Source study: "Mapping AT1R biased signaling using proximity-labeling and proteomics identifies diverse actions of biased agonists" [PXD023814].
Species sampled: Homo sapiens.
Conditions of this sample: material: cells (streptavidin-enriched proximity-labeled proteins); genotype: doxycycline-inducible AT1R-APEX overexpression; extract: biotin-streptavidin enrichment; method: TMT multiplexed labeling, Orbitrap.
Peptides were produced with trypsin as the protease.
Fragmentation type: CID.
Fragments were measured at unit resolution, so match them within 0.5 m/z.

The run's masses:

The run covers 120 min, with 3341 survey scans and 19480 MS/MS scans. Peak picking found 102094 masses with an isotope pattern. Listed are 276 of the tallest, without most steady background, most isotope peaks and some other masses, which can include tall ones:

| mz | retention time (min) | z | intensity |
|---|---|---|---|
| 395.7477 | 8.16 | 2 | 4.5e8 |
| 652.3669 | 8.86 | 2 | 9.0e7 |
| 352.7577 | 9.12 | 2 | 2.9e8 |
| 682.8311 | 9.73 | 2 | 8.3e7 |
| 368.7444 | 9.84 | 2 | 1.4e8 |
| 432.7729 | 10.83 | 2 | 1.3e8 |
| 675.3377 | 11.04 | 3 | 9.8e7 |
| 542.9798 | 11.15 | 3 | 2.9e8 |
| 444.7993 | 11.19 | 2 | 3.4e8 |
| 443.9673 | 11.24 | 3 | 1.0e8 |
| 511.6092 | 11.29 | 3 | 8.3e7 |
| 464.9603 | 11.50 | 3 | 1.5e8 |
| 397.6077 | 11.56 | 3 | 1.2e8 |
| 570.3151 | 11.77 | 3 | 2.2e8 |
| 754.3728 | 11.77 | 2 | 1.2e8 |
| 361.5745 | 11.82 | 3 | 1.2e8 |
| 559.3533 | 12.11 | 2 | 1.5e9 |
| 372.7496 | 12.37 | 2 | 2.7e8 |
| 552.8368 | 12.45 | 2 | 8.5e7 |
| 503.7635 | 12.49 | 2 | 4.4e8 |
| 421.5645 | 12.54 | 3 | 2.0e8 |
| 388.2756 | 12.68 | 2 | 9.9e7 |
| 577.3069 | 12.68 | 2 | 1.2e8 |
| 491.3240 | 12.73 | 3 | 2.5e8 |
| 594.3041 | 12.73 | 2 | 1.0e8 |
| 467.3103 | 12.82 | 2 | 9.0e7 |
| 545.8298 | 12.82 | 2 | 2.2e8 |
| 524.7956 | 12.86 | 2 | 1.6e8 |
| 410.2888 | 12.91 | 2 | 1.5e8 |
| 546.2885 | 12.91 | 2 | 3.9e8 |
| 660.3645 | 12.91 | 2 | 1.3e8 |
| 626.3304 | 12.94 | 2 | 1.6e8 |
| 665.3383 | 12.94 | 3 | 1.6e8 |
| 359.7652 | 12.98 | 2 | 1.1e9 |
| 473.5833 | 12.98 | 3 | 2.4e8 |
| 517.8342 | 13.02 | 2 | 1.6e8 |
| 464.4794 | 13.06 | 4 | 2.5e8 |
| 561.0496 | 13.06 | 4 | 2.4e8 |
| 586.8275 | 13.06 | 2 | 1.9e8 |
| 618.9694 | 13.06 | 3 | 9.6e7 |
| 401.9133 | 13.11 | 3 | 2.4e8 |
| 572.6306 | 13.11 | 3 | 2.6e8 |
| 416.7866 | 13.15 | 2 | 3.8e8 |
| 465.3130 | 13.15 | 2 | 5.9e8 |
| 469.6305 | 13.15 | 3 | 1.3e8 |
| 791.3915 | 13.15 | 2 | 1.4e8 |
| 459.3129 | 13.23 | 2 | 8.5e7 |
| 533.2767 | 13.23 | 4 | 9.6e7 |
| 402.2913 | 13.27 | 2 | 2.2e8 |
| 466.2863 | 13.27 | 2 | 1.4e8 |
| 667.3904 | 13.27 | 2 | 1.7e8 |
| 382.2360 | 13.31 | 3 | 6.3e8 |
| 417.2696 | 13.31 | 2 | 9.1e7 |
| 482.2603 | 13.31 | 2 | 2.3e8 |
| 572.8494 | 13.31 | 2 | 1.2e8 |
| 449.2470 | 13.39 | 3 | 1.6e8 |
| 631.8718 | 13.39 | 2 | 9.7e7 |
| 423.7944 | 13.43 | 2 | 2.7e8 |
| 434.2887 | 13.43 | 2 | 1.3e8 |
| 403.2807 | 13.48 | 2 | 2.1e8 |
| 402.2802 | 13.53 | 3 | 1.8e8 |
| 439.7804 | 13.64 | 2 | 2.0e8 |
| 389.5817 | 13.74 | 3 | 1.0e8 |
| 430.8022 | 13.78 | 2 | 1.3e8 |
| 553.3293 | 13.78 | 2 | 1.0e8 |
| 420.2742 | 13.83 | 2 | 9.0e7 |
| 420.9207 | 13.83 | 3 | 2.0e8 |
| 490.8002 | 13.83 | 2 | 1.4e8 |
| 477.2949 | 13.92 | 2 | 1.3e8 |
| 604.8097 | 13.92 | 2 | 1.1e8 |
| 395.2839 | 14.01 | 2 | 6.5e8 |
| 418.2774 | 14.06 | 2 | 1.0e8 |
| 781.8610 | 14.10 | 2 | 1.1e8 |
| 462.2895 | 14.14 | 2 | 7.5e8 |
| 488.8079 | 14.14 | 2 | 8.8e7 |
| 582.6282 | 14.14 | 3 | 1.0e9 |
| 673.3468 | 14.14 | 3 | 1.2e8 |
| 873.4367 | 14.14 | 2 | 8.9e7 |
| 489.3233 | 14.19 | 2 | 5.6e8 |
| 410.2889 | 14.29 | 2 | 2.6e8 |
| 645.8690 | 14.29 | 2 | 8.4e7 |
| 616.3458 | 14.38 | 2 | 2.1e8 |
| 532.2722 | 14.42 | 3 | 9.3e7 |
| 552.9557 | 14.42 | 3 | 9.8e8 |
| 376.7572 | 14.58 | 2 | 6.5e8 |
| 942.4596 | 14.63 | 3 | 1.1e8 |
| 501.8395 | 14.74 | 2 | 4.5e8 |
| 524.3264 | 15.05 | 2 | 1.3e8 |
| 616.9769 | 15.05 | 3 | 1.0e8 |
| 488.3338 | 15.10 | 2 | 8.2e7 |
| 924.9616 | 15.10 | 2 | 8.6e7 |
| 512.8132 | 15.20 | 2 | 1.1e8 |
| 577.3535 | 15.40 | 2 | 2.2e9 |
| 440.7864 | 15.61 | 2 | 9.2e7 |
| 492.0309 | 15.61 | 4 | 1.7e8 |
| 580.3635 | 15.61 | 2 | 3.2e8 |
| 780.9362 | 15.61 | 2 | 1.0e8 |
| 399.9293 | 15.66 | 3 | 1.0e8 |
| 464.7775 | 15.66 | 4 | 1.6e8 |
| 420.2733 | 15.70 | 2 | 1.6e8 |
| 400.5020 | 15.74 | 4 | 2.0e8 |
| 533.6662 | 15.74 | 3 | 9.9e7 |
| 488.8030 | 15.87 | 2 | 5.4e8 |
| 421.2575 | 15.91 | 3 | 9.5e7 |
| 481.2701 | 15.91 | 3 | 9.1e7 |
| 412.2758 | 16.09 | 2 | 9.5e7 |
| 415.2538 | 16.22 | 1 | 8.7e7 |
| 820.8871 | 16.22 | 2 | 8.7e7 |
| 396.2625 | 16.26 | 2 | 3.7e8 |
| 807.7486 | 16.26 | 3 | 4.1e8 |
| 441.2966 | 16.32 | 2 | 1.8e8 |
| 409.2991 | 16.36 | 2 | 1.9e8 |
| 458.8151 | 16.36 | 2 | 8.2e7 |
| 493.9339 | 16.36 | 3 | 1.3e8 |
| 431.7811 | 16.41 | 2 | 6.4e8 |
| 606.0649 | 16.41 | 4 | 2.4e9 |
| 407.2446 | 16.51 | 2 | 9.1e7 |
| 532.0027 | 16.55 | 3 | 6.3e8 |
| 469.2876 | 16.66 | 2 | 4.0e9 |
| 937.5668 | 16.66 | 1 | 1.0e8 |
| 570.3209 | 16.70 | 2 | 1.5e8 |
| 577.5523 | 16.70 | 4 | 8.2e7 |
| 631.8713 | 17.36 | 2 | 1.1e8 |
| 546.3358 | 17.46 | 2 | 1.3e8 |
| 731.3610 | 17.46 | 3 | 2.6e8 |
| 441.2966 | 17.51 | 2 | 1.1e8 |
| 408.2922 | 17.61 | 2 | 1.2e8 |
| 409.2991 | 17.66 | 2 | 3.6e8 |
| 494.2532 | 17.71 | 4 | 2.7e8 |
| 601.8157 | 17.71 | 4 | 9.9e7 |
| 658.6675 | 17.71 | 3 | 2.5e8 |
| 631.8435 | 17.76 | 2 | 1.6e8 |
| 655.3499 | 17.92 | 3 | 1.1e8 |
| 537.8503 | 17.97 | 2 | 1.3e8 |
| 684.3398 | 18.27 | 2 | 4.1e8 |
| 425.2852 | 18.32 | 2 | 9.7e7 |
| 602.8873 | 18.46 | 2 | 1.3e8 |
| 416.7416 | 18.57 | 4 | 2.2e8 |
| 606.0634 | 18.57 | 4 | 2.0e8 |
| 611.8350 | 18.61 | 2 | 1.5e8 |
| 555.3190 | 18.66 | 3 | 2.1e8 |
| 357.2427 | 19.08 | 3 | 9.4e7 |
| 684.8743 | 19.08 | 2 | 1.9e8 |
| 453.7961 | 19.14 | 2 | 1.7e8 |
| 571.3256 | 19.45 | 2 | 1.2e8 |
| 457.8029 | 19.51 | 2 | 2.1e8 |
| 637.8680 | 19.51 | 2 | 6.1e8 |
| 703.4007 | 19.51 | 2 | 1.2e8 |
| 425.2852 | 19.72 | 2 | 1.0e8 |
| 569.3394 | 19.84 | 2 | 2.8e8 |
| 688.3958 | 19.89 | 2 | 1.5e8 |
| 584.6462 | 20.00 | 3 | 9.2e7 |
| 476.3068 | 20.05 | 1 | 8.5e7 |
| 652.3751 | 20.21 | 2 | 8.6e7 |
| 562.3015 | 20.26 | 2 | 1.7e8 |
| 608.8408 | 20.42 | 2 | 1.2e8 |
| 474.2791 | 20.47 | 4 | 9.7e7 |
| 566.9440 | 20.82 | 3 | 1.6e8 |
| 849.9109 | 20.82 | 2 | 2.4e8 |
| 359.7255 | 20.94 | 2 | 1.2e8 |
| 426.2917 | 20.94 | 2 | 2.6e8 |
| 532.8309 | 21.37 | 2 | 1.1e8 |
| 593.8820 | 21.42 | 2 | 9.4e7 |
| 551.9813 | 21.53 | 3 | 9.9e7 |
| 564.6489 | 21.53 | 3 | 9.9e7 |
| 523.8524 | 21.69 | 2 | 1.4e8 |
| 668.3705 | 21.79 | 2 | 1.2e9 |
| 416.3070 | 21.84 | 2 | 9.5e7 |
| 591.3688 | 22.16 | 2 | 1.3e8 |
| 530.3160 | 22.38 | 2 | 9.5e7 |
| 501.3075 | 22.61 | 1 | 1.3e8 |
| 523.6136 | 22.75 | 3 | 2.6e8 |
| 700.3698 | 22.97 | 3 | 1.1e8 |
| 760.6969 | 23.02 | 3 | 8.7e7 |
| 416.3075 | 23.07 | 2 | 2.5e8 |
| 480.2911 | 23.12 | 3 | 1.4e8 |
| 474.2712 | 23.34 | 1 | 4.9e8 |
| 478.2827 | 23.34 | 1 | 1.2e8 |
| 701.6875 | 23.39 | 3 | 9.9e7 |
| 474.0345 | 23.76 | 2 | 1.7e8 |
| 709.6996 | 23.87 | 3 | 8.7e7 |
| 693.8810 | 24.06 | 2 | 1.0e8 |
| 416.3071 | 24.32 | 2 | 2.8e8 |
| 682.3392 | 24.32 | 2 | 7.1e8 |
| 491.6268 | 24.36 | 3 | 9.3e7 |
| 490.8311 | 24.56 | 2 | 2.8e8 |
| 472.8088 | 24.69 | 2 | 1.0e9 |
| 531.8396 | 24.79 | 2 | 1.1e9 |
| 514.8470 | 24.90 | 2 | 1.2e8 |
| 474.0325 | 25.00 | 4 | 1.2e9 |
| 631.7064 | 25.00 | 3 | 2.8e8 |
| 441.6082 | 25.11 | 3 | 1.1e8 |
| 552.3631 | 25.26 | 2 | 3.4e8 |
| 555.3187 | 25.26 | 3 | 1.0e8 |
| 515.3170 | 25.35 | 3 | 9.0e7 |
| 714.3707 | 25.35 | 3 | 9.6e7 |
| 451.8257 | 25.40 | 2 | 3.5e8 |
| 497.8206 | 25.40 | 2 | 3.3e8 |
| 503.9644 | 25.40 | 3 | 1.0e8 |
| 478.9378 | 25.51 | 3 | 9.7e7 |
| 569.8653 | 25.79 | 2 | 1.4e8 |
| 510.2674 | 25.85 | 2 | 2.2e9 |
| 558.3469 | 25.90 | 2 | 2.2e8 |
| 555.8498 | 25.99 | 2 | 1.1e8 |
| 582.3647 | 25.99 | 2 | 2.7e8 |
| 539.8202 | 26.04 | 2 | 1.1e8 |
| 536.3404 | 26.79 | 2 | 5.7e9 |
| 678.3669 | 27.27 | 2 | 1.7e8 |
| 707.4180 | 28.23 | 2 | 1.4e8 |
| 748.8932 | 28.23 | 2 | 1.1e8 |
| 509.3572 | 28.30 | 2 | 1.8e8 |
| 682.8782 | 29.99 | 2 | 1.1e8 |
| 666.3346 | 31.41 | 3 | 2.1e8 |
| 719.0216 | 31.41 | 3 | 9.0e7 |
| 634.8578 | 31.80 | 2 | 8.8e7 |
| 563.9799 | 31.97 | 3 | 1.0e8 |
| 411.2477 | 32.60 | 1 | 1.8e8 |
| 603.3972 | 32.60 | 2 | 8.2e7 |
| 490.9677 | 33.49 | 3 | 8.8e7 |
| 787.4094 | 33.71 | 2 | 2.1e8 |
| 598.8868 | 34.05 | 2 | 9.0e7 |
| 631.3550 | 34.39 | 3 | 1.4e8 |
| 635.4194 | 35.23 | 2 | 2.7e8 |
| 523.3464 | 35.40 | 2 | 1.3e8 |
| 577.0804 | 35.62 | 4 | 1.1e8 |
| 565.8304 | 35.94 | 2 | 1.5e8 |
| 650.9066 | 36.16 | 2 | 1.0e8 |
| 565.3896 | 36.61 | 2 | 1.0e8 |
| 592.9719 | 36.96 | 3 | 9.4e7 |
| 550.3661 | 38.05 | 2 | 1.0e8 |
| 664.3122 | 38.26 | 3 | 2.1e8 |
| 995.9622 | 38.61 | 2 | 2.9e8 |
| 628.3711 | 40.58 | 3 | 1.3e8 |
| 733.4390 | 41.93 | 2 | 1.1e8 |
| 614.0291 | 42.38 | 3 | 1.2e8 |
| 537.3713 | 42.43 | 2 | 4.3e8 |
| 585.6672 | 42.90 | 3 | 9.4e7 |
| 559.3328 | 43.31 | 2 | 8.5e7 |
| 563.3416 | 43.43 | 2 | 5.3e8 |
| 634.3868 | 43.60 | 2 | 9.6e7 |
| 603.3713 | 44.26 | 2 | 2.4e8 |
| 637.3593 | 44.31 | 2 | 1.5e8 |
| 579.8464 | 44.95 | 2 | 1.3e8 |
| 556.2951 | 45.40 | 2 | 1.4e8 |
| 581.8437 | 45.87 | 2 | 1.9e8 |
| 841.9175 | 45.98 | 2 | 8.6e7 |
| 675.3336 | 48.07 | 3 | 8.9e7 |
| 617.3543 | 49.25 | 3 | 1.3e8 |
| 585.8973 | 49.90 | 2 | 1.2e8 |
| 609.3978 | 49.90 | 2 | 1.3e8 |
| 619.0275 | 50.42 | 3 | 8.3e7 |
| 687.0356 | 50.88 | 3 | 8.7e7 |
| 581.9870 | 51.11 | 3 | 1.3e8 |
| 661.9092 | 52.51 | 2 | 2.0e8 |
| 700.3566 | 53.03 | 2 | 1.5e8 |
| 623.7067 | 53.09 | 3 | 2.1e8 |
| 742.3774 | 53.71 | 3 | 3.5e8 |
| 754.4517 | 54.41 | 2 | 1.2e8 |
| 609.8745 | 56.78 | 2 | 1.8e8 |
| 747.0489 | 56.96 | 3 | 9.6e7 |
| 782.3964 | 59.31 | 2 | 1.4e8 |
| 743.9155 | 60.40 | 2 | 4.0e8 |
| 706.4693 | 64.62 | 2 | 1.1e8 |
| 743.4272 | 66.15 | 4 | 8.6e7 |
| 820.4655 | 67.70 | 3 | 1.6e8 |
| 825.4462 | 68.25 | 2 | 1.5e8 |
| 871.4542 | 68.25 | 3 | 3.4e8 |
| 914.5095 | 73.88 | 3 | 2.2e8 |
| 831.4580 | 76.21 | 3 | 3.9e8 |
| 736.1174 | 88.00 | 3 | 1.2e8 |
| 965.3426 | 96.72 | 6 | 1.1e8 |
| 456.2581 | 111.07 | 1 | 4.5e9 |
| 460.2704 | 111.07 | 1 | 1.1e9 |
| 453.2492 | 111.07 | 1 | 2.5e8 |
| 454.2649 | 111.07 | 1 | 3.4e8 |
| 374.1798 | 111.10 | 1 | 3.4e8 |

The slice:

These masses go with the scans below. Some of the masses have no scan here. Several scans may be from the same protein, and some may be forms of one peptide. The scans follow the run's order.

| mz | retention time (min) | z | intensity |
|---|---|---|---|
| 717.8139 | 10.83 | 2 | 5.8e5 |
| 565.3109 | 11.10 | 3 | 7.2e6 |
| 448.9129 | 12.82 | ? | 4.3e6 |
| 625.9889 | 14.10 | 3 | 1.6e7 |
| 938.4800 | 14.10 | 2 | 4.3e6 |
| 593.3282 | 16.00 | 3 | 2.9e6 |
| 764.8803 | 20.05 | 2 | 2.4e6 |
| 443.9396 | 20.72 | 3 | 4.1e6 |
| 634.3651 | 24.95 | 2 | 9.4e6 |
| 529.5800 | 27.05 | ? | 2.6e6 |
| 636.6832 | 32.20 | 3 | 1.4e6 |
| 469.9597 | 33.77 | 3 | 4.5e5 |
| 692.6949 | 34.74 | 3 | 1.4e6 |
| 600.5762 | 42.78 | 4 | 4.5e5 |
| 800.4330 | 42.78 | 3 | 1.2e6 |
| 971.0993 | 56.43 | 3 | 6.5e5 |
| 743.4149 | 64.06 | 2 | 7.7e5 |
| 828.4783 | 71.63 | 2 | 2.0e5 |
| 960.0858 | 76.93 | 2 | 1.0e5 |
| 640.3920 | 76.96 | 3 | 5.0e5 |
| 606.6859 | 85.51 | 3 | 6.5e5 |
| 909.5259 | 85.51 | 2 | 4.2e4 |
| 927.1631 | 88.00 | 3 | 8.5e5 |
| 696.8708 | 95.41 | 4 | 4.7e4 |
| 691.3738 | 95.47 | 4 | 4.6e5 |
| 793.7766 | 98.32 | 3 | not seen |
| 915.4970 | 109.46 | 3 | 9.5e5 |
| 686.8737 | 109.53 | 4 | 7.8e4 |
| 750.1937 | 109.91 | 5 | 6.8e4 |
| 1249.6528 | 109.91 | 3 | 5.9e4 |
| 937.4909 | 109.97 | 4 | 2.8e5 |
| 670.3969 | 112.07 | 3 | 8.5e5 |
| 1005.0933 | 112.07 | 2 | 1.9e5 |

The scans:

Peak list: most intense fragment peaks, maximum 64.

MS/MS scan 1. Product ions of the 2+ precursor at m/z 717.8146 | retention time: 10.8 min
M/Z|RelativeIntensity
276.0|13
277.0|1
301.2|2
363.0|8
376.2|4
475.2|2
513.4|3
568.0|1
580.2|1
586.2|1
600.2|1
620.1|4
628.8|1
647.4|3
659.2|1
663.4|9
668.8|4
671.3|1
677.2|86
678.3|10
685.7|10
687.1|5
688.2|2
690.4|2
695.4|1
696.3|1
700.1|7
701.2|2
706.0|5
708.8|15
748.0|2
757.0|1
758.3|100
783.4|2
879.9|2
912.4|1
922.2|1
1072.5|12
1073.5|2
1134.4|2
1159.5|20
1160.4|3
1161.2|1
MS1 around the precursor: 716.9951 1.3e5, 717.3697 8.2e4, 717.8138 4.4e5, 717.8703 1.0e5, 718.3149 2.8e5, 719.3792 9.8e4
Assignments: 276.0 y2, 363.0 y3, 677.2 y6, 1134.4 y11, 301.2 b1, 758.3 b6, 912.4 b8, 1072.5 b9, 1159.5 b10, 708.8 p-H2O(2+), 678.3 y6 isotope, 1073.5 b9 isotope, 1160.4 b10 isotope
Match: [+229.1629]-APSDSAPGC[+57.0215]SPC[+57.0215]
Chance of being right: 0.99
Also possible: none
Source protein: Ras GTPase-activating protein 3 (RASA3, Q14644)

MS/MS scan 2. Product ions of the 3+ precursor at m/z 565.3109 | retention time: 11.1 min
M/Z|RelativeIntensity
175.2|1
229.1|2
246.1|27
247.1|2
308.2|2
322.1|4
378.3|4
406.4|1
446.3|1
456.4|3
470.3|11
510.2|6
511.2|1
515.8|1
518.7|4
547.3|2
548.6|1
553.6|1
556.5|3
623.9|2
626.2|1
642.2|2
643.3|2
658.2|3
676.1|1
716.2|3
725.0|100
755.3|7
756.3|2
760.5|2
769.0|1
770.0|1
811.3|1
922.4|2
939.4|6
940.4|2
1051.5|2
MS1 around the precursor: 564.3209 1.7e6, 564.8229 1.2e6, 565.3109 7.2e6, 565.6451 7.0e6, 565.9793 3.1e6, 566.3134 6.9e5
Assignments: 246.1 y2, 658.2 y6, 755.3 y7, 378.3 y7(2+), 1051.5 y10, 322.1 b3(2+), 939.4 b6, 470.3 b6(2+), 518.7 b7(2+), 623.9 b9(2+), 725.0 b11(2+), 756.3 y7 isotope, 940.4 b6 isotope
Match: [+229.1629]-RQEPAQPPISDAR
Chance of being right: 0.99
Also possible: none
Source protein: Actin-binding protein WASF3 (WASF3, Q9UPY6)

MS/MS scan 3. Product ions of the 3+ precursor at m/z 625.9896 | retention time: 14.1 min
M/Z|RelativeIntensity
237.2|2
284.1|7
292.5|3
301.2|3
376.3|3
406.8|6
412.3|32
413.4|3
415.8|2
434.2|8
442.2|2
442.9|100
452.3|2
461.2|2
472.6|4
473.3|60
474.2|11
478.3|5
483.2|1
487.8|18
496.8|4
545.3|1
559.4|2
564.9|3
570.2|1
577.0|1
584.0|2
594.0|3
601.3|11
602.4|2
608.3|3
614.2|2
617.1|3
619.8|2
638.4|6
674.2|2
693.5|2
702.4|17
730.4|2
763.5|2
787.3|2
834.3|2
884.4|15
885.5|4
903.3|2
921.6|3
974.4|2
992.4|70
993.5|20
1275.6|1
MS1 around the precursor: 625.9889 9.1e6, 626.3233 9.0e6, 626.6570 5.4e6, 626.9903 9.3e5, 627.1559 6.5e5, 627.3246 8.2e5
Assignments: 376.3 y1, 473.3 y2, 601.3 y3, 730.4 y4, 884.4 y6, 442.9 y6(2+), 478.3 y7(2+), 545.3 b3, 834.3 b5, 992.4 b7, 496.8 b7(2+), 1275.6 b10, 638.4 b10(2+), 702.4 b11(2+), 487.8 b7-H2O(2+), 564.9 b9-H2O(2+), 693.5 b11-H2O(2+), 474.2 y2 isotope, 602.4 y3 isotope, 885.5 y6 isotope, 993.5 b7 isotope
Match: [+229.1629]-VESEC[+57.0215]SAPGEQPK[+229.1629]
Chance of being right: 0.99
Also possible: none
Source protein: Sodium bicarbonate cotransporter 3 (SLC4A7, Q9Y6M7)

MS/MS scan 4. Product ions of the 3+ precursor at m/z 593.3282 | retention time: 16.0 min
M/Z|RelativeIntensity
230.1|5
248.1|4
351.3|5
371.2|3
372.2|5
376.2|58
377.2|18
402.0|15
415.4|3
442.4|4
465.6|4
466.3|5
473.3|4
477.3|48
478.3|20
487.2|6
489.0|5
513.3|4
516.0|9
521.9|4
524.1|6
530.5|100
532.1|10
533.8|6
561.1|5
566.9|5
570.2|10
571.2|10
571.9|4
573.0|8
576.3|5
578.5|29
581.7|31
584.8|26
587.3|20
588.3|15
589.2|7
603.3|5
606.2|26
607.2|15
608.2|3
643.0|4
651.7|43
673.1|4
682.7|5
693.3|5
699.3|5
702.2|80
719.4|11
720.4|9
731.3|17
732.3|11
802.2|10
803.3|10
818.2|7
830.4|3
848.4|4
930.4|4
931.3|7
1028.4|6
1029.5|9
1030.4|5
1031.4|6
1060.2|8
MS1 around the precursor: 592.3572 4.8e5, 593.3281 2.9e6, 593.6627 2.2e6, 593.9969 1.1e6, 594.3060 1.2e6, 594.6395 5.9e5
Assignments: 376.2 y1, 477.3 y2, 606.2 y3, 719.4 y4, 848.4 y5, 524.1 y7(2+), 532.1 b3, 603.3 b4, 802.2 b6, 402.0 b6(2+), 930.4 b7, 530.5 b8(2+), 651.7 b10(2+), 702.2 b11(2+), 830.4 y5-H2O, 1029.5 y7-H2O, 731.3 b5 or y11(2+), 377.2 y1 isotope, 478.3 y2 isotope, 1030.4 y7-H2O isotope
Match: [+229.1629]-SSQAQAQELETK[+229.1629]
Chance of being right: 0.99
Also possible: none
Source protein: Equilibrative nucleoside transporter 2 (SLC29A2, Q14542)

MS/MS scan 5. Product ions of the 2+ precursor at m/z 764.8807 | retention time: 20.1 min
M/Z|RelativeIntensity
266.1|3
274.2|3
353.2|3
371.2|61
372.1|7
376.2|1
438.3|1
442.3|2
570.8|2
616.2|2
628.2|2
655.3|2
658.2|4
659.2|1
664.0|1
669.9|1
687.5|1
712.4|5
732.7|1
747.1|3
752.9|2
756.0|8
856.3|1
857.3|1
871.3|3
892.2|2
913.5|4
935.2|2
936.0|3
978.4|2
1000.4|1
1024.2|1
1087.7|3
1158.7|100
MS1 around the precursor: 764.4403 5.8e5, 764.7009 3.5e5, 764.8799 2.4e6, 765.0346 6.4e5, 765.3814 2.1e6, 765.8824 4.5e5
Assignments: 274.2 y3, 371.2 y4, 616.2 y7, 871.3 y10, 658.2 b4, 913.5 b7, 1087.7 b9, 1158.7 b10, 353.2 y4-H2O, 756.0 p-H2O(2+), 372.1 y4 isotope, 659.2 b4 isotope
Match: [+229.1629]-AEPMPSASSAPPAS
Chance of being right: 0.99
Also possible: none
Source protein: Hepatocyte growth factor-regulated tyrosine kinase substrate (HGS, O14964)

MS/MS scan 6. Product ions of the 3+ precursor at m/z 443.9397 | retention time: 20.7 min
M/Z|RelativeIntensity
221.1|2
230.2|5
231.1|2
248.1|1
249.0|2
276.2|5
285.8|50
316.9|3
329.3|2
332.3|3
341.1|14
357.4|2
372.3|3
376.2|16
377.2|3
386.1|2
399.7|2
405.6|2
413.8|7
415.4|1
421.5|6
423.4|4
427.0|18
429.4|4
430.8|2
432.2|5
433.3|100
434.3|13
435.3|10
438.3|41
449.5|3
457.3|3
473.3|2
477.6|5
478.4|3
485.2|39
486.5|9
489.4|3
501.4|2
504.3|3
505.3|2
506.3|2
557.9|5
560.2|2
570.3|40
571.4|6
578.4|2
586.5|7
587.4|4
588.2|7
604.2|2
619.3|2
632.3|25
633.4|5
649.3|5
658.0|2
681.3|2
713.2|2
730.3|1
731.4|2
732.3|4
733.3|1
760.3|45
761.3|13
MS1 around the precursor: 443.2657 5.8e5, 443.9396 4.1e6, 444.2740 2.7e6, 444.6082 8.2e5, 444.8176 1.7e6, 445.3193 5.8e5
Assignments: 376.2 y1, 433.3 y2, 570.3 y3, 285.8 y3(2+), 423.4 y5(2+), 501.4 y7(2+), 329.3 b1, 386.1 b2, 485.2 b3, 632.3 b4, 760.3 b5, 457.3 a3, 341.1 y4-NH3(2+) or y4-H2O(2+), 438.3 p-H2O(3+), 377.2 y1 isotope, 434.3 y2 isotope, 571.4 y3 isotope, 633.4 b4 isotope, 761.3 b5 isotope
Match: [+229.1629]-VGVFQHGK[+229.1629]
Chance of being right: 0.99
Also possible: none
Source protein: Heat shock 70 kDa protein 1A (HSPA1A, P0DMV8) (or a close relative)

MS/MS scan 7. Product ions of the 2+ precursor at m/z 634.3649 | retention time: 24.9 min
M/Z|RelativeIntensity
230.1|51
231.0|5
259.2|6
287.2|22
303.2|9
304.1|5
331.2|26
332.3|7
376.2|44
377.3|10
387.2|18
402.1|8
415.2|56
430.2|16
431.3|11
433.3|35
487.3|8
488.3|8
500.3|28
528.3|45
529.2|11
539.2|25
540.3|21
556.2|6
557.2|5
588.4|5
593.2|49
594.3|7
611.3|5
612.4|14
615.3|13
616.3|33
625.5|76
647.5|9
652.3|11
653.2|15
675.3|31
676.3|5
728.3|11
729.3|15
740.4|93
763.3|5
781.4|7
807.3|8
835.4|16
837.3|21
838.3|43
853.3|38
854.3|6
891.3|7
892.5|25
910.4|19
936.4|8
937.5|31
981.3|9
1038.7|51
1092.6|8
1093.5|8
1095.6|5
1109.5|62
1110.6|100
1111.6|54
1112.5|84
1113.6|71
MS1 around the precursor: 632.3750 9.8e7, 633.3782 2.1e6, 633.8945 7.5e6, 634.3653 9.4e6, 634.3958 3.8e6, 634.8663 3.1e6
Assignments: 376.2 y1, 433.3 y2, 593.2 y3, 740.4 y4, 853.3 y5, 287.2 b1, 415.2 b2, 528.3 b3, 675.3 b4, 835.4 b5, 892.5 b6, 259.2 a1, 387.2 a2, 500.3 a3, 625.5 p-H2O(2+), 377.3 y1 isotope, 529.2 b3 isotope, 594.3 y3 isotope, 676.3 b4 isotope, 854.3 y5 isotope
Match: [+229.1629]-GQIFC[+57.0215]GK[+229.1629]
Chance of being right: 0.99
Also possible: none
Source protein: Hepatocyte growth factor-regulated tyrosine kinase substrate (HGS, O14964)

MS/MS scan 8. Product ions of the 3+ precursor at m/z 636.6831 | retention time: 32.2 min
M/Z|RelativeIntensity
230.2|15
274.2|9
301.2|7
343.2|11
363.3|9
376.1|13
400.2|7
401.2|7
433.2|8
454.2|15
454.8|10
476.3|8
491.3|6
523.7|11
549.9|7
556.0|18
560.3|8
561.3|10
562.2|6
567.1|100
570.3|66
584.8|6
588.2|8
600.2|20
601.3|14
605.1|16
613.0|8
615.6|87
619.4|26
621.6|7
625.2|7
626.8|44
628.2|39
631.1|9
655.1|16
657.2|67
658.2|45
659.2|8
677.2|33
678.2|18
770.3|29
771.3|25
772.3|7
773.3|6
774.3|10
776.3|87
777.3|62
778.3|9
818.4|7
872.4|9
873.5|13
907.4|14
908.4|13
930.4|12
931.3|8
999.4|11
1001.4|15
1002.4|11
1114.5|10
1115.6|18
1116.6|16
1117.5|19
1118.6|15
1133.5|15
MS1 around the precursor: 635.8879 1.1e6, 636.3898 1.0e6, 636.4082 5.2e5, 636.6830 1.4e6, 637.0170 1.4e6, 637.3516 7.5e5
Assignments: 600.2 y5, 657.2 y6, 770.3 y7, 907.4 y8, 454.2 y8(2+), 567.1 y10(2+), 677.2 b5, 776.3 b6, 873.5 b7, 1001.4 b8, 570.3 b9(2+), 626.8 b10(2+), 655.1 b11(2+), 1114.5 y10-H2O, 588.2 b4-H2O, 678.2 b5 isotope, 1002.4 b8 isotope
Match: [+229.1629]-SGMTAVPQHLGPSLQR
Chance of being right: 0.90
Also possible: none
Source protein: Plakophilin-4 (PKP4, Q99569)

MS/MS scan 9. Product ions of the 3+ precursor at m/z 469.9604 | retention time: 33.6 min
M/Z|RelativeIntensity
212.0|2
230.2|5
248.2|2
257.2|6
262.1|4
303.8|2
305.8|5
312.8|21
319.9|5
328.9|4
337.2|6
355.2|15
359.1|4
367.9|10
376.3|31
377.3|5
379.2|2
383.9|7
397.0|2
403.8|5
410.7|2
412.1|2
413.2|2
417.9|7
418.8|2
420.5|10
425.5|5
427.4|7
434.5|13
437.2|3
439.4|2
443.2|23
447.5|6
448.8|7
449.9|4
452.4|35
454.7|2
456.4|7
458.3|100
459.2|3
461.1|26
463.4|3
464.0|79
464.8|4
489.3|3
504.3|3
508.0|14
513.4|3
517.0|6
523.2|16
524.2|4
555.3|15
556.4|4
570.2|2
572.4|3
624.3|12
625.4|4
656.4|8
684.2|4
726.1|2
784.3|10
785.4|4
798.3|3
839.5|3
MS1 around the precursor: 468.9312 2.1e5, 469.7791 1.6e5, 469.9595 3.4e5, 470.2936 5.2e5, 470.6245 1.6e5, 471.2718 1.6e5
Assignments: 376.3 y1, 523.2 y2, 624.3 y3, 312.8 y3(2+), 555.3 b3, 656.4 b4, 784.3 b5, 443.2 b6(2+), 434.5 b6-H2O(2+), 464.0 p-H2O(3+), 377.3 y1 isotope, 556.4 b3 isotope, 625.4 y3 isotope, 785.4 b5 isotope
Match: [+229.1629]-LIVTQTM[+15.9949]K[+229.1629]
Chance of being right: 0.99
Also possible: none
Source protein: Beta-lactoglobulin (LGB, P02754, Bos taurus), a common contaminant

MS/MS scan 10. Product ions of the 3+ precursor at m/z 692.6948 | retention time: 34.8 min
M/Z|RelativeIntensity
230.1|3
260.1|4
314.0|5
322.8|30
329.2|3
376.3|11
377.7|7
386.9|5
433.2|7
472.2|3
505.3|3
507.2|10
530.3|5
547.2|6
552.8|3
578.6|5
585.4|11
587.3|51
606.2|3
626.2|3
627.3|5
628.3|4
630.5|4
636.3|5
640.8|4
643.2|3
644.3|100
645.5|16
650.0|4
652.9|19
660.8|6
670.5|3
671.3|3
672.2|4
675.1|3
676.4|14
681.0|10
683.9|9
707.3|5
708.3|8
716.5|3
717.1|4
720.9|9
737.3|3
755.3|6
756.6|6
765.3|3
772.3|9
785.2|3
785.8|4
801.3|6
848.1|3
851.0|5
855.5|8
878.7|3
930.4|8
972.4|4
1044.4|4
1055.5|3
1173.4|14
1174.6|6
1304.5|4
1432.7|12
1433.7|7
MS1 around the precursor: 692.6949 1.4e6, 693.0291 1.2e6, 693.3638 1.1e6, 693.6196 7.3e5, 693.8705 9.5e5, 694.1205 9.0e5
Assignments: 376.3 y1, 433.2 y2, 547.2 y3, 644.3 y4, 322.8 y4(2+), 772.3 y5, 472.2 b2, 585.4 b3, 672.2 b4, 801.3 b5, 930.4 b6, 1044.4 b7, 1173.4 b8, 587.3 b8(2+), 1304.5 b9, 652.9 b9(2+), 1432.7 b10, 765.3 b11(2+), 530.3 y3-NH3, 627.3 y4-NH3, 645.5 y4 isotope, 1174.6 b8 isotope, 1433.7 b10 isotope
Match: [+229.1629]-EILSEENEMQPNGK[+229.1629]
Chance of being right: 0.99
Also possible: none
Source protein: Long-chain-fatty-acid--CoA ligase 4 (ACSL4, O60488)

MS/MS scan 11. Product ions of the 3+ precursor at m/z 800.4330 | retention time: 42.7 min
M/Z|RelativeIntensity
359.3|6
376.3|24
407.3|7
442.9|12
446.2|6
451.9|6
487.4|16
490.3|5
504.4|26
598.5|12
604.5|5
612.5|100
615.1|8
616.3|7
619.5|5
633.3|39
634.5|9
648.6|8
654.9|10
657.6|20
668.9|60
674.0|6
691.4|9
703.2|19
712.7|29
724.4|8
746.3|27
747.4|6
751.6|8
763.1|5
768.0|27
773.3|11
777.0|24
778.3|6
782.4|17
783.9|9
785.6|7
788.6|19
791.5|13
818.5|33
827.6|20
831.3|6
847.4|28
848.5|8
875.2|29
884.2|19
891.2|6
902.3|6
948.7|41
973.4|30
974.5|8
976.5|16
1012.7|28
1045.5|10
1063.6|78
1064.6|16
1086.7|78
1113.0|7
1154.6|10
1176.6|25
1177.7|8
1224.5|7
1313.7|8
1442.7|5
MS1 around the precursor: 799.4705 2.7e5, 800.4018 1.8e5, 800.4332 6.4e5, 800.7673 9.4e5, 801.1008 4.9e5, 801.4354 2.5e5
Assignments: 376.3 y1, 504.4 y2, 633.3 y3, 746.3 y4, 847.4 y5, 976.5 y6, 1063.6 y7, 1176.6 y8, 1313.7 y9, 657.6 y9(2+), 831.3 b5, 902.3 b6, 973.4 b7, 612.5 b9(2+), 668.9 b10(2+), 712.7 b11(2+), 777.0 b12(2+), 827.6 b13(2+), 884.2 b14(2+), 948.7 b15(2+), 359.3 y1-NH3, 1045.5 y7-H2O, 768.0 b12-H2O(2+), 818.5 b13-H2O(2+), 1012.7 b16(2+) or y16-H2O(2+), 634.5 y3 isotope, 747.4 y4 isotope, 848.5 y5 isotope, 974.5 b7 isotope, 1064.6 y7 isotope, 1177.7 y8 isotope
Match: [+229.1629]-QEEQSAAIHISETLEQK[+229.1629]
Chance of being right: 0.99
Also possible: none
Source protein: Band 4.1-like protein 3 (EPB41L3, Q9Y2J2)

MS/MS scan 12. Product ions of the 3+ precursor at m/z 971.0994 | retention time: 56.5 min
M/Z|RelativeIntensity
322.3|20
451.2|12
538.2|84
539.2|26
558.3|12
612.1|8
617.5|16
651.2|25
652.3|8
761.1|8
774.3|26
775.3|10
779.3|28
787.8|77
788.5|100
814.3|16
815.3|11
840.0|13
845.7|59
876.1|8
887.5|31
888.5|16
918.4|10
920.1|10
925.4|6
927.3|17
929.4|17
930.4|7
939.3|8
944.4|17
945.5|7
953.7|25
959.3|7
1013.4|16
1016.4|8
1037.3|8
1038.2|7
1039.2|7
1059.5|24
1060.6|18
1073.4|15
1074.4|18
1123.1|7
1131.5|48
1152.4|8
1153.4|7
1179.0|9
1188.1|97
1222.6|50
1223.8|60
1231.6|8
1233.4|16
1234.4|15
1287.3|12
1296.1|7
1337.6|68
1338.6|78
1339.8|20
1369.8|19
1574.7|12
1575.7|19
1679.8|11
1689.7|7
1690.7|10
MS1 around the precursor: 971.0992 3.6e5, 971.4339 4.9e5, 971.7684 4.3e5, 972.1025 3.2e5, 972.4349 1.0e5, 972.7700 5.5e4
Assignments: 322.3 y2, 451.2 y3, 538.2 y4, 651.2 y5, 814.3 y6, 929.4 y7, 1016.4 y8, 1073.4 y9, 1233.4 y10, 617.5 y10(2+), 1574.7 y13, 787.8 y13(2+), 1689.7 y14, 845.7 y14(2+), 927.3 y15(2+), 1013.4 y17(2+), 558.3 b3, 774.3 b5, 887.5 b6, 944.4 b7, 1059.5 b8, 1222.6 b9, 1337.6 b10, 840.0 b13(2+), 920.1 b14(2+), 939.3 b15-H2O(2+), 779.3 y13-NH3(2+) or y13-H2O(2+), 918.4 y15-NH3(2+) or y15-H2O(2+), 1179.0 b19-H2O(2+) or b19-NH3(2+), 539.2 y4 isotope, 652.3 y5 isotope, 888.5 b6 isotope, 930.4 y7 isotope, 945.5 b7 isotope, 1060.6 b8 isotope, 1234.4 y10 isotope
Match: [+229.1629]-TVQSELGDYDPDEC[+57.0215]GSDYISEFR
Chance of being right: 0.99
Also possible: none
Source protein: Band 4.1-like protein 3 (EPB41L3, Q9Y2J2)

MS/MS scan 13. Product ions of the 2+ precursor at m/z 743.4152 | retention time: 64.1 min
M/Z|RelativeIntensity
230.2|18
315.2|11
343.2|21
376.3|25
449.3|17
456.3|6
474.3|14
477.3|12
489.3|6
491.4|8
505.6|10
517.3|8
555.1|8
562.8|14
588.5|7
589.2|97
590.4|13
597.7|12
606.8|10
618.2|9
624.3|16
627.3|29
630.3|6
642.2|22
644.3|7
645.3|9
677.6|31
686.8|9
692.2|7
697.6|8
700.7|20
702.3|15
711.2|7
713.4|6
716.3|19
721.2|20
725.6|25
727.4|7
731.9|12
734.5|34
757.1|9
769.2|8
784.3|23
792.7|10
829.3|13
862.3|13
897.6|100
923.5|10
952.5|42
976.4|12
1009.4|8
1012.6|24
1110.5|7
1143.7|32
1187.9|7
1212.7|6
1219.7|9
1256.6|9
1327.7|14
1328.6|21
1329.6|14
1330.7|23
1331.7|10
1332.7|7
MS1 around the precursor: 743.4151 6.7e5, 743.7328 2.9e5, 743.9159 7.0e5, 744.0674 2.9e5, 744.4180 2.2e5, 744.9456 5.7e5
Assignments: 376.3 y1, 477.3 y2, 624.3 y3, 784.3 y4, 897.6 y5, 449.3 y5(2+), 1012.6 y6, 1143.7 y7, 343.2 b1, 474.3 b2, 589.2 b3, 702.3 b4, 862.3 b5, 1009.4 b6, 1110.5 b7, 456.3 b2-H2O, 315.2 a1, 734.5 p-H2O(2+), 590.4 b3 isotope
Match: [+229.1629]-LMDLC[+57.0215]FTK[+229.1629]
Chance of being right: 0.99
Also possible: none
Source protein: Sodium bicarbonate cotransporter 3 (SLC4A7, Q9Y6M7)

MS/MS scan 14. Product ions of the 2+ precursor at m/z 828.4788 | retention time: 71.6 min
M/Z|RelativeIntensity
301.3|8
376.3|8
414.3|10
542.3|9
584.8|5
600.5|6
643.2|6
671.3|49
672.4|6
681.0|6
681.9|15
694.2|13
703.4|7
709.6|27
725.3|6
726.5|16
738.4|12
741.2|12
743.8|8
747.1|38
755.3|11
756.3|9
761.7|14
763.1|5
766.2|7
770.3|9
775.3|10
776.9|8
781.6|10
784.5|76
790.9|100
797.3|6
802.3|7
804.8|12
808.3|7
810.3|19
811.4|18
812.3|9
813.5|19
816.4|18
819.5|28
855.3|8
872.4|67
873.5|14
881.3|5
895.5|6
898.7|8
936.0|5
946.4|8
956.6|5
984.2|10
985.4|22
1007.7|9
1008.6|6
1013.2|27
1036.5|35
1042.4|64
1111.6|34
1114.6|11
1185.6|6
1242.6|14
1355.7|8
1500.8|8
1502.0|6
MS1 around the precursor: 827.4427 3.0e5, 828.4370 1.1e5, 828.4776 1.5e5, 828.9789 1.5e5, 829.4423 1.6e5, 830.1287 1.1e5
Assignments: 775.3 y6, 872.4 y7, 985.4 y8, 1114.6 y9, 1242.6 y10, 1355.7 y11, 301.3 b1, 414.3 b2, 542.3 b3, 671.3 b4, 784.5 b5, 881.3 b6, 855.3 y7-NH3, 766.2 b5-H2O, 643.2 a4, 819.5 p-H2O(2+), 672.4 b4 isotope, 873.5 y7 isotope
Match: [+229.1629]-AIQEIPPGIFWR
Chance of being right: 0.99
Also possible: none
Source protein: Teneurin-3 (TENM3, Q9P273)

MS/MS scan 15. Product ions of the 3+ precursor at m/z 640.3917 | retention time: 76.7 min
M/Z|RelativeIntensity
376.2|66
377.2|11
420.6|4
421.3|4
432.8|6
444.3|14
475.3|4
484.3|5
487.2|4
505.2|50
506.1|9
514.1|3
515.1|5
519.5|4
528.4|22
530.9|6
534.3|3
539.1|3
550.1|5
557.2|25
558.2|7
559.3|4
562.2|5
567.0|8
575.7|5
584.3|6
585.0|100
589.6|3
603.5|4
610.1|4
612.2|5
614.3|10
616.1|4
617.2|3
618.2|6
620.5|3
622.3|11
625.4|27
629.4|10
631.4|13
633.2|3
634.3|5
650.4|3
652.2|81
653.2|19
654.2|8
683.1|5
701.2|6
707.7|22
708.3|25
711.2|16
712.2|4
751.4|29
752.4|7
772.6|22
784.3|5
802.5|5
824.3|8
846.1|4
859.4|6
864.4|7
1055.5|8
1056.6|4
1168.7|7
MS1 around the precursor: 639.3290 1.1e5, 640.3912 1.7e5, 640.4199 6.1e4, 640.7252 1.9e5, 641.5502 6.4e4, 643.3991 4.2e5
Assignments: 376.2 y1, 505.2 y2, 652.2 y3, 751.4 y4, 864.4 y5, 530.9 y7(2+), 444.3 b2, 557.2 b3, 614.3 b4, 701.2 b5, 802.5 b6, 859.4 b7, 1055.5 b9, 528.4 b9(2+), 1168.7 b10, 585.0 b10(2+), 708.3 b12(2+), 772.6 b13(2+), 487.2 y2-H2O, 625.4 b11-H2O(2+), 377.2 y1 isotope, 506.1 y2 isotope, 558.2 b3 isotope, 752.4 y4 isotope, 1056.6 b9 isotope
Match: [+229.1629]-TILGSTGPVLVFEK[+229.1629]
Chance of being right: 0.99
Also possible: none
Source protein: Sodium bicarbonate cotransporter 3 (SLC4A7, Q9Y6M7) (or a close relative)

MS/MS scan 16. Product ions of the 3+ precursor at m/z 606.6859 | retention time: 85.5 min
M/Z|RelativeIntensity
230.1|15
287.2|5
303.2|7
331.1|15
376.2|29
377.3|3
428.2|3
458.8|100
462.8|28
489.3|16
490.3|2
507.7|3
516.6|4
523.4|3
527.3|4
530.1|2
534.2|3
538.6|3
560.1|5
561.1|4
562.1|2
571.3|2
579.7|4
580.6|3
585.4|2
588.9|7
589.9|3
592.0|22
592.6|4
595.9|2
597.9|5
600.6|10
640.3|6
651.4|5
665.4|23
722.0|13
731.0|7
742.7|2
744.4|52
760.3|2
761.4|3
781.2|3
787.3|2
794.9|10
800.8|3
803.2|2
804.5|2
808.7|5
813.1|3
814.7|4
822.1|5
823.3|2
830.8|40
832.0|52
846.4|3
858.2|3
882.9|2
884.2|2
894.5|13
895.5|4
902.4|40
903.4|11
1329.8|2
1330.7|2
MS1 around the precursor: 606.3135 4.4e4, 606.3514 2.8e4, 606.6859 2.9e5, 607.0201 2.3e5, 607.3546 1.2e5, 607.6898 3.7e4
Assignments: 376.2 y1, 489.3 y2, 894.5 y5, 744.4 y10(2+), 331.1 b1, 428.2 b2, 527.3 b3, 640.3 b4, 787.3 b5, 462.8 b6(2+), 1329.8 b9, 665.4 b9(2+), 722.0 b10(2+), 592.0 b8-H2O(2+), 303.2 a1, 377.3 y1 isotope, 490.3 y2 isotope, 895.5 y5 isotope, 1330.7 b9 isotope
Match: [+229.1629]-TPVLFDIYEIK[+229.1629], carrying a sodium ion in place of a proton (+21.982 Da) at an undetermined site
Chance of being right: 0.90
Also possible: none
Source protein: Annexin A11 (ANXA11, P50995)

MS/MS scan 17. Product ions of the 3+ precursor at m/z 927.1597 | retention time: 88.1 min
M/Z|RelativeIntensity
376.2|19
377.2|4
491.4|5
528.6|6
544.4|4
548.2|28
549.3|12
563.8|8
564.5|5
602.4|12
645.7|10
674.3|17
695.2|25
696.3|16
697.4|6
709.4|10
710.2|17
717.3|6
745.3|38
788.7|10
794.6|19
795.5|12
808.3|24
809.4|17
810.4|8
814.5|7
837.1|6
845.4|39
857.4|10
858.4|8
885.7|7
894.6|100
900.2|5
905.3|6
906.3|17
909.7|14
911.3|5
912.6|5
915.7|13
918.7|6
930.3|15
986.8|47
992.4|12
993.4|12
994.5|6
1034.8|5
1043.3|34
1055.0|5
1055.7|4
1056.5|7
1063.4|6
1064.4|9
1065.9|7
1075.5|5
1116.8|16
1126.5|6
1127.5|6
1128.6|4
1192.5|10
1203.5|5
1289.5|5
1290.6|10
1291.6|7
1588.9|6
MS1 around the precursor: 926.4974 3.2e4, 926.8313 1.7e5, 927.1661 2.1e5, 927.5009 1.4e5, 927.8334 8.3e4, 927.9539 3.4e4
Assignments: 376.2 y1, 491.4 y2, 548.2 y3, 695.2 y4, 808.3 y5, 992.4 y7, 1192.5 y9, 717.3 y12(2+), 912.6 y16(2+), 544.4 b3, 1126.5 b9, 1289.5 b10, 674.3 b11(2+), 709.4 b12(2+), 745.3 b13(2+), 794.6 b14(2+), 894.6 b16(2+), 930.3 b17(2+), 986.8 b18(2+), 1043.3 b19(2+), 1116.8 b20(2+), 857.4 a6, 377.2 y1 isotope, 549.3 y3 isotope
Match: [+229.1629]-SINPDEAVAYGAAVQ[+0.9840]AAILM[+15.9949]GDK[+229.1629]
Chance of being right: 0.70
Also possible: other (confidence 0.30)
Source protein: Heat shock 70 kDa protein 1A (HSPA1A, P0DMV8) (or a close relative), if the peptide is right

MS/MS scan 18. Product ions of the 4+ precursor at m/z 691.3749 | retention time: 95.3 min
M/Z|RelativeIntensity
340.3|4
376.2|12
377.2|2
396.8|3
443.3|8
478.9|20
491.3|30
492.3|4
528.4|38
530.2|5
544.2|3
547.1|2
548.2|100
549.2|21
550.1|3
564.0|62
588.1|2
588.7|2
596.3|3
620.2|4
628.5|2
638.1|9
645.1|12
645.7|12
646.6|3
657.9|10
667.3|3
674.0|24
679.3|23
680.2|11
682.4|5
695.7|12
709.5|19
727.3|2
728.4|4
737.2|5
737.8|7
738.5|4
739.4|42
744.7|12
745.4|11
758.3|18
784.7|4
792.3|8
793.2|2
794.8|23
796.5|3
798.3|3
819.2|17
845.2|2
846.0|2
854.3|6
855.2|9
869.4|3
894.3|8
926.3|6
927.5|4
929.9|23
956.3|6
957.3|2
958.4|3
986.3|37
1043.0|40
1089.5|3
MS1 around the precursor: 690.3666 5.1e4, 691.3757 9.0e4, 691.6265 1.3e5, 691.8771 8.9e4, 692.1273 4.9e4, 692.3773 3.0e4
Assignments: 376.2 y1, 491.3 y2, 548.2 y3, 679.3 y4, 792.3 y5, 638.1 y10(2+), 819.2 y14(2+), 544.2 b3, 956.3 b7, 478.9 b7(2+), 528.4 b8(2+), 564.0 b9(2+), 709.5 b12(2+), 744.7 b13(2+), 794.8 b14(2+), 929.9 b17(2+), 986.3 b18(2+), 1043.0 b19(2+), 739.4 b5-NH3, 377.2 y1 isotope, 492.3 y2 isotope, 549.2 y3 isotope, 680.2 y4 isotope, 793.2 y5 isotope, 957.3 b7 isotope
Match: [+229.1629]-SINPDEAVAYGAAVQAAILMGDK[+229.1629]
Chance of being right: 0.99
Also possible: none
Source protein: Heat shock 70 kDa protein 1A (HSPA1A, P0DMV8) (or a close relative)

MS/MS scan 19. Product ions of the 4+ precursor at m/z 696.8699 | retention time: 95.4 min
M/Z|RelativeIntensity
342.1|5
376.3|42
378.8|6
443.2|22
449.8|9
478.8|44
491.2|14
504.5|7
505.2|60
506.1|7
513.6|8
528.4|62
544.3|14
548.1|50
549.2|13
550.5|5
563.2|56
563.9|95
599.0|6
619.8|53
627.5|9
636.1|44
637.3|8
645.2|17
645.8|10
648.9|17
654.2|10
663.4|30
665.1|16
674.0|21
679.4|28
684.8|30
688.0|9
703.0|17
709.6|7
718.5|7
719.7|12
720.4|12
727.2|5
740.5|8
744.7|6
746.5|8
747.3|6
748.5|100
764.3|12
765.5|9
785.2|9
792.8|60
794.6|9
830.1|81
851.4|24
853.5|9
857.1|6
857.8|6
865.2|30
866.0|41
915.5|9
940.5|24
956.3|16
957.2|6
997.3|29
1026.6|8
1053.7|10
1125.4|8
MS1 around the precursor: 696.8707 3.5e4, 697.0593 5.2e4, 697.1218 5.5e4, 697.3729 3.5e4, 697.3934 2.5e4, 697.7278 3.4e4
Assignments: no ion series assigned
Match: unknown

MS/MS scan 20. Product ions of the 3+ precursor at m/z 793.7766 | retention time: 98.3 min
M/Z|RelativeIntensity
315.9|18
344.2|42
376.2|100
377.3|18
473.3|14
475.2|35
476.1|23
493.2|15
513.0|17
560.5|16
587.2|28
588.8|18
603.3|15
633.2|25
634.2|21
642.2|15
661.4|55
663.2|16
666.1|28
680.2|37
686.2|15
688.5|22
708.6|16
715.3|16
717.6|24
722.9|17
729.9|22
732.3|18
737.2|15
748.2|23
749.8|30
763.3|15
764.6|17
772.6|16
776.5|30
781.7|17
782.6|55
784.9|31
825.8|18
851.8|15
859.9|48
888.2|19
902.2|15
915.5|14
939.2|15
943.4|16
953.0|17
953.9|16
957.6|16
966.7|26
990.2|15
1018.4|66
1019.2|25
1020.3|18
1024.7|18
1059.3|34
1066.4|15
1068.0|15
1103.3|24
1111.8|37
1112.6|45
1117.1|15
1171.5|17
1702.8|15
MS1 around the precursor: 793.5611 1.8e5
Assignments: 376.2 y1, 475.2 y2, 661.4 y4, 1171.5 y8, 1702.8 y13, 851.8 y13(2+), 1018.4 y16(2+), 344.2 b1, 513.0 b7(2+), 680.2 b10(2+), 729.9 b11(2+), 859.9 b13(2+), 953.0 b15(2+), 377.3 y1 isotope
Match: [+229.1629]-NPHVALYALEVMESVVK[+229.1629] + a sodium ion in place of a proton (+21.982 Da) (site open)
Chance of being right: 0.90
Also possible: none
Source protein: Hepatocyte growth factor-regulated tyrosine kinase substrate (HGS, O14964)

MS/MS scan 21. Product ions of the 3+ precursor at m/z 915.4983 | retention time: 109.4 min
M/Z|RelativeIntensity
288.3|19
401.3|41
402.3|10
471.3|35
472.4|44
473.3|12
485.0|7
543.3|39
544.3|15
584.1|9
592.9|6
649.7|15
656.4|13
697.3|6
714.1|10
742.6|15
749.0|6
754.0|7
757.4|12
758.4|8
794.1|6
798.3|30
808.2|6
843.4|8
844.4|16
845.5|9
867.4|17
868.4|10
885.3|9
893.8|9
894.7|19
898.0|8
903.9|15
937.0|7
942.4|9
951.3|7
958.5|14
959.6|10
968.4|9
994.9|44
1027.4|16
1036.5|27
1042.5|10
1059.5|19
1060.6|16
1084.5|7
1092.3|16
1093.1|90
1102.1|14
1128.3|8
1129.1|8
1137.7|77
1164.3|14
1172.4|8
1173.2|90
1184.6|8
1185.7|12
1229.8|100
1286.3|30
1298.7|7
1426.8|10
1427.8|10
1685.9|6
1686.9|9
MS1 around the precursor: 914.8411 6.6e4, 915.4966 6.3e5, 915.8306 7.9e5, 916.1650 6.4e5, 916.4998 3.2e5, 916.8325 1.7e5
Assignments: 288.3 y2, 401.3 y3, 472.4 y4, 543.3 y5, 656.4 y6, 757.4 y7, 844.4 y8, 958.5 y9, 1059.5 y10, 1137.7 y21(2+), 1229.8 y23(2+), 471.3 b3, 697.3 b5, 867.4 b7, 968.4 b8, 1184.6 b10, 592.9 b10(2+), 1426.8 b12, 714.1 b12(2+), 794.1 b13(2+), 1685.9 b14, 843.4 b14(2+), 893.8 b15(2+), 994.9 b17(2+), 1042.5 y10-NH3, 1128.3 b20-H2O(2+), 942.4 b16-H2O(2+) or b16-NH3(2+), 402.3 y3 isotope, 473.3 y4 isotope, 544.3 y5 isotope, 868.4 b7 isotope, 959.6 y9 isotope, 1060.6 y10 isotope, 1427.8 b12 isotope
Match: [+229.1629]-GALPEGITSELEC[+57.0215]VTNSTLAAIIR
Chance of being right: 0.99
Also possible: none
Source protein: Actin-binding protein WASF3 (WASF3, Q9UPY6)

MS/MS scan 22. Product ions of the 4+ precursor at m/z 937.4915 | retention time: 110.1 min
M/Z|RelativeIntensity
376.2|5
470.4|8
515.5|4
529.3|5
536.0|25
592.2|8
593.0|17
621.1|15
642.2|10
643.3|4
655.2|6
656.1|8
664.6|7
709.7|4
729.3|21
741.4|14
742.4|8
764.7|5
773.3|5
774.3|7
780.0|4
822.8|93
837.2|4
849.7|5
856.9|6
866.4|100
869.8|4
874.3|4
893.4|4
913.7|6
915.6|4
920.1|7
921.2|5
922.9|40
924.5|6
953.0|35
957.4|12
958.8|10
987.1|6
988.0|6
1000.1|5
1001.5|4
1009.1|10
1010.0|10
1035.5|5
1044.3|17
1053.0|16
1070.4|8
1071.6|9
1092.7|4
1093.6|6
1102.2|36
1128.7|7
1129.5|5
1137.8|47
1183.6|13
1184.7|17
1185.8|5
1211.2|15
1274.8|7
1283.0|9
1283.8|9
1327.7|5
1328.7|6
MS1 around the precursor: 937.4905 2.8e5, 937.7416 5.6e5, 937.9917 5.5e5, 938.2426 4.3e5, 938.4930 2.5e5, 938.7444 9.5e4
Assignments: 376.2 y1, 773.3 y4, 822.8 y12(2+), 866.4 y13(2+), 922.9 y14(2+), 987.1 y15(2+), 1044.3 y16(2+), 1283.0 y21(2+), 529.3 b3, 642.2 b4, 741.4 b5, 957.4 b7, 1070.4 b8, 1183.6 b9, 1327.7 b11, 953.0 b16(2+), 1009.1 b17(2+), 1053.0 b18(2+), 643.3 b4 isotope, 742.4 b5 isotope
Match: [+229.1629]-ADIIVSELLGSFADNELSPEC[+57.0215]LDGAQHFLK[+229.1629]
Chance of being right: 0.99
Also possible: none
Source protein: Protein arginine N-methyltransferase 5 (PRMT5, O14744)

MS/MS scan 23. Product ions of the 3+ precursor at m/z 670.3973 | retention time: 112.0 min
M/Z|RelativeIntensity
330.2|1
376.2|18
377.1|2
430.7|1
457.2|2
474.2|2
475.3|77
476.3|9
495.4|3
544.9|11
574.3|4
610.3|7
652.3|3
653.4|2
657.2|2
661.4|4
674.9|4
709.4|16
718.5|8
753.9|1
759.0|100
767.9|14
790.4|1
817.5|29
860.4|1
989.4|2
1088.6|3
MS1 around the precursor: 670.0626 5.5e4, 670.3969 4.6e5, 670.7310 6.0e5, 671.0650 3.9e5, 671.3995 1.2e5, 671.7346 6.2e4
Relative to scan 20, the neutral mass is about 370.14 Da lighter. Shared peaks include scan 20's y1, y2 and y4. Shifted by that mass, divided by the ion's charge: scan 20's b11(2+) to 544.9 (b8(2+) here), b13(2+) to 674.9 (b10(2+) here), b15(2+) to 767.9 (b12(2+) here).
Assignments: 376.2 y1, 475.3 y2, 574.3 y3, 661.4 y4, 989.4 b7, 1088.6 b8, 544.9 b8(2+), 610.3 b9(2+), 674.9 b10(2+), 718.5 b11(2+), 767.9 b12(2+), 817.5 b13(2+), 709.4 b11-H2O(2+), 759.0 b12-H2O(2+), 377.1 y1 isotope, 476.3 y2 isotope
Match: [+229.1629]-VALYALEVMESVVK[+229.1629]
Chance of being right: 0.99
Also possible: none
Source protein: Hepatocyte growth factor-regulated tyrosine kinase substrate (HGS, O14964)

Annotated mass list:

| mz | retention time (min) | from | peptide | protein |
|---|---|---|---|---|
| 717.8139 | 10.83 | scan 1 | [+229.1629]-APSDSAPGC[+57.0215]SPC[+57.0215] | RASA3 |
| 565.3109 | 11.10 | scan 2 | [+229.1629]-RQEPAQPPISDAR | WASF3 |
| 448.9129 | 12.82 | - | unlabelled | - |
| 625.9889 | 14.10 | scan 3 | [+229.1629]-VESEC[+57.0215]SAPGEQPK[+229.1629] | SLC4A7 |
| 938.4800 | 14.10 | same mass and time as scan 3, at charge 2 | [+229.1629]-VESEC[+57.0215]SAPGEQPK[+229.1629] | SLC4A7 |
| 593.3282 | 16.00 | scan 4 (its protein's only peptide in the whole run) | [+229.1629]-SSQAQAQELETK[+229.1629] | SLC29A2 (rests on one peptide) |
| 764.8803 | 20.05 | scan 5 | [+229.1629]-AEPMPSASSAPPAS | HGS |
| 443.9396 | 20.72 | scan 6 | [+229.1629]-VGVFQHGK[+229.1629] | HSPA1A (or a close relative) |
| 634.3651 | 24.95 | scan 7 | [+229.1629]-GQIFC[+57.0215]GK[+229.1629] | HGS |
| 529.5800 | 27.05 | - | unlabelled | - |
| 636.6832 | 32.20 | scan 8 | [+229.1629]-SGMTAVPQHLGPSLQR | PKP4 |
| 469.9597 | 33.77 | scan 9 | [+229.1629]-LIVTQTM[+15.9949]K[+229.1629] | LGB of Bos taurus, a contaminant |
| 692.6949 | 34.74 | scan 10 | [+229.1629]-EILSEENEMQPNGK[+229.1629] | ACSL4 |
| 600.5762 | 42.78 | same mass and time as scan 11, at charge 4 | [+229.1629]-QEEQSAAIHISETLEQK[+229.1629] | EPB41L3 |
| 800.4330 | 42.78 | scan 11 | [+229.1629]-QEEQSAAIHISETLEQK[+229.1629] | EPB41L3 |
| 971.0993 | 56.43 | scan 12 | [+229.1629]-TVQSELGDYDPDEC[+57.0215]GSDYISEFR | EPB41L3 |
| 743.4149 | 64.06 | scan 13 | [+229.1629]-LMDLC[+57.0215]FTK[+229.1629] | SLC4A7 |
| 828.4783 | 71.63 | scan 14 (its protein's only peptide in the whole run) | [+229.1629]-AIQEIPPGIFWR | TENM3 (rests on one peptide) |
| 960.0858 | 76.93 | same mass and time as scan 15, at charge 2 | [+229.1629]-TILGSTGPVLVFEK[+229.1629] | SLC4A7 (or a close relative) |
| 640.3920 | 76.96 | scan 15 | [+229.1629]-TILGSTGPVLVFEK[+229.1629] | SLC4A7 (or a close relative) |
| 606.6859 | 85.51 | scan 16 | [+229.1629]-TPVLFDIYEIK[+229.1629] + a sodium ion in place of a proton (+21.982 Da) (site open) | ANXA11 |
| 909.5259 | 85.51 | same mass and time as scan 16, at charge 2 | [+229.1629]-TPVLFDIYEIK[+229.1629] with a sodium ion in place of a proton (+21.982 Da) (unlocalised) | ANXA11 |
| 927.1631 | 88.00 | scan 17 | [+229.1629]-SINPDEAVAYGAAVQ[+0.9840]AAILM[+15.9949]GDK[+229.1629] (uncertain) | HSPA1A (or a close relative), if the peptide is right |
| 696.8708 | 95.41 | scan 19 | unlabelled | - |
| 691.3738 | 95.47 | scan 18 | [+229.1629]-SINPDEAVAYGAAVQAAILMGDK[+229.1629] | HSPA1A (or a close relative) |
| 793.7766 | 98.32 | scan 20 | [+229.1629]-NPHVALYALEVMESVVK[+229.1629], carrying a sodium ion in place of a proton (+21.982 Da) at an undetermined site | HGS |
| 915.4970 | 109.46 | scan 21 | [+229.1629]-GALPEGITSELEC[+57.0215]VTNSTLAAIIR | WASF3 |
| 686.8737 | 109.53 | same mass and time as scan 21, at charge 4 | [+229.1629]-GALPEGITSELEC[+57.0215]VTNSTLAAIIR | WASF3 |
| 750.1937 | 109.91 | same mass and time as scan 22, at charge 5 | [+229.1629]-ADIIVSELLGSFADNELSPEC[+57.0215]LDGAQHFLK[+229.1629] | PRMT5 |
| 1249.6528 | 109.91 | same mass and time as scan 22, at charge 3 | [+229.1629]-ADIIVSELLGSFADNELSPEC[+57.0215]LDGAQHFLK[+229.1629] | PRMT5 |
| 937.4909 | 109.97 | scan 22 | [+229.1629]-ADIIVSELLGSFADNELSPEC[+57.0215]LDGAQHFLK[+229.1629] | PRMT5 |
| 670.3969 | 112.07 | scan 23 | [+229.1629]-VALYALEVMESVVK[+229.1629] | HGS |
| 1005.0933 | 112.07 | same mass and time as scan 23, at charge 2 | [+229.1629]-VALYALEVMESVVK[+229.1629] | HGS |

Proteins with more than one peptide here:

- Scans 2 and 21: 2 peptides of Actin-binding protein WASF3 (WASF3, Q9UPY6). These scans cover residues 16-39 and 429-441 of its 502 residues.
- Scans 3, 13 and 15: 3 peptides of Sodium bicarbonate cotransporter 3 (SLC4A7, Q9Y6M7). These scans cover residues 663-676, 989-1001 and 1121-1128 of its 1214 residues. 1 of the peptides could also come from a close relative.
- Scans 5, 7, 20 and 23: 4 peptides of Hepatocyte growth factor-regulated tyrosine kinase substrate (HGS, O14964). These scans cover residues 57-73, 186-192 and 292-305 of its 777 residues.
- Scans 6 and 18: 2 peptides of Heat shock 70 kDa protein 1A (HSPA1A, P0DMV8). These scans cover residues 18-25 and 362-384 of its 641 residues. Each could also come from a close relative. Scan 17 may belong here too.
- Scans 11 and 12: 2 peptides of Band 4.1-like protein 3 (EPB41L3, Q9Y2J2). These scans cover residues 232-254 and 927-943 of its 1087 residues.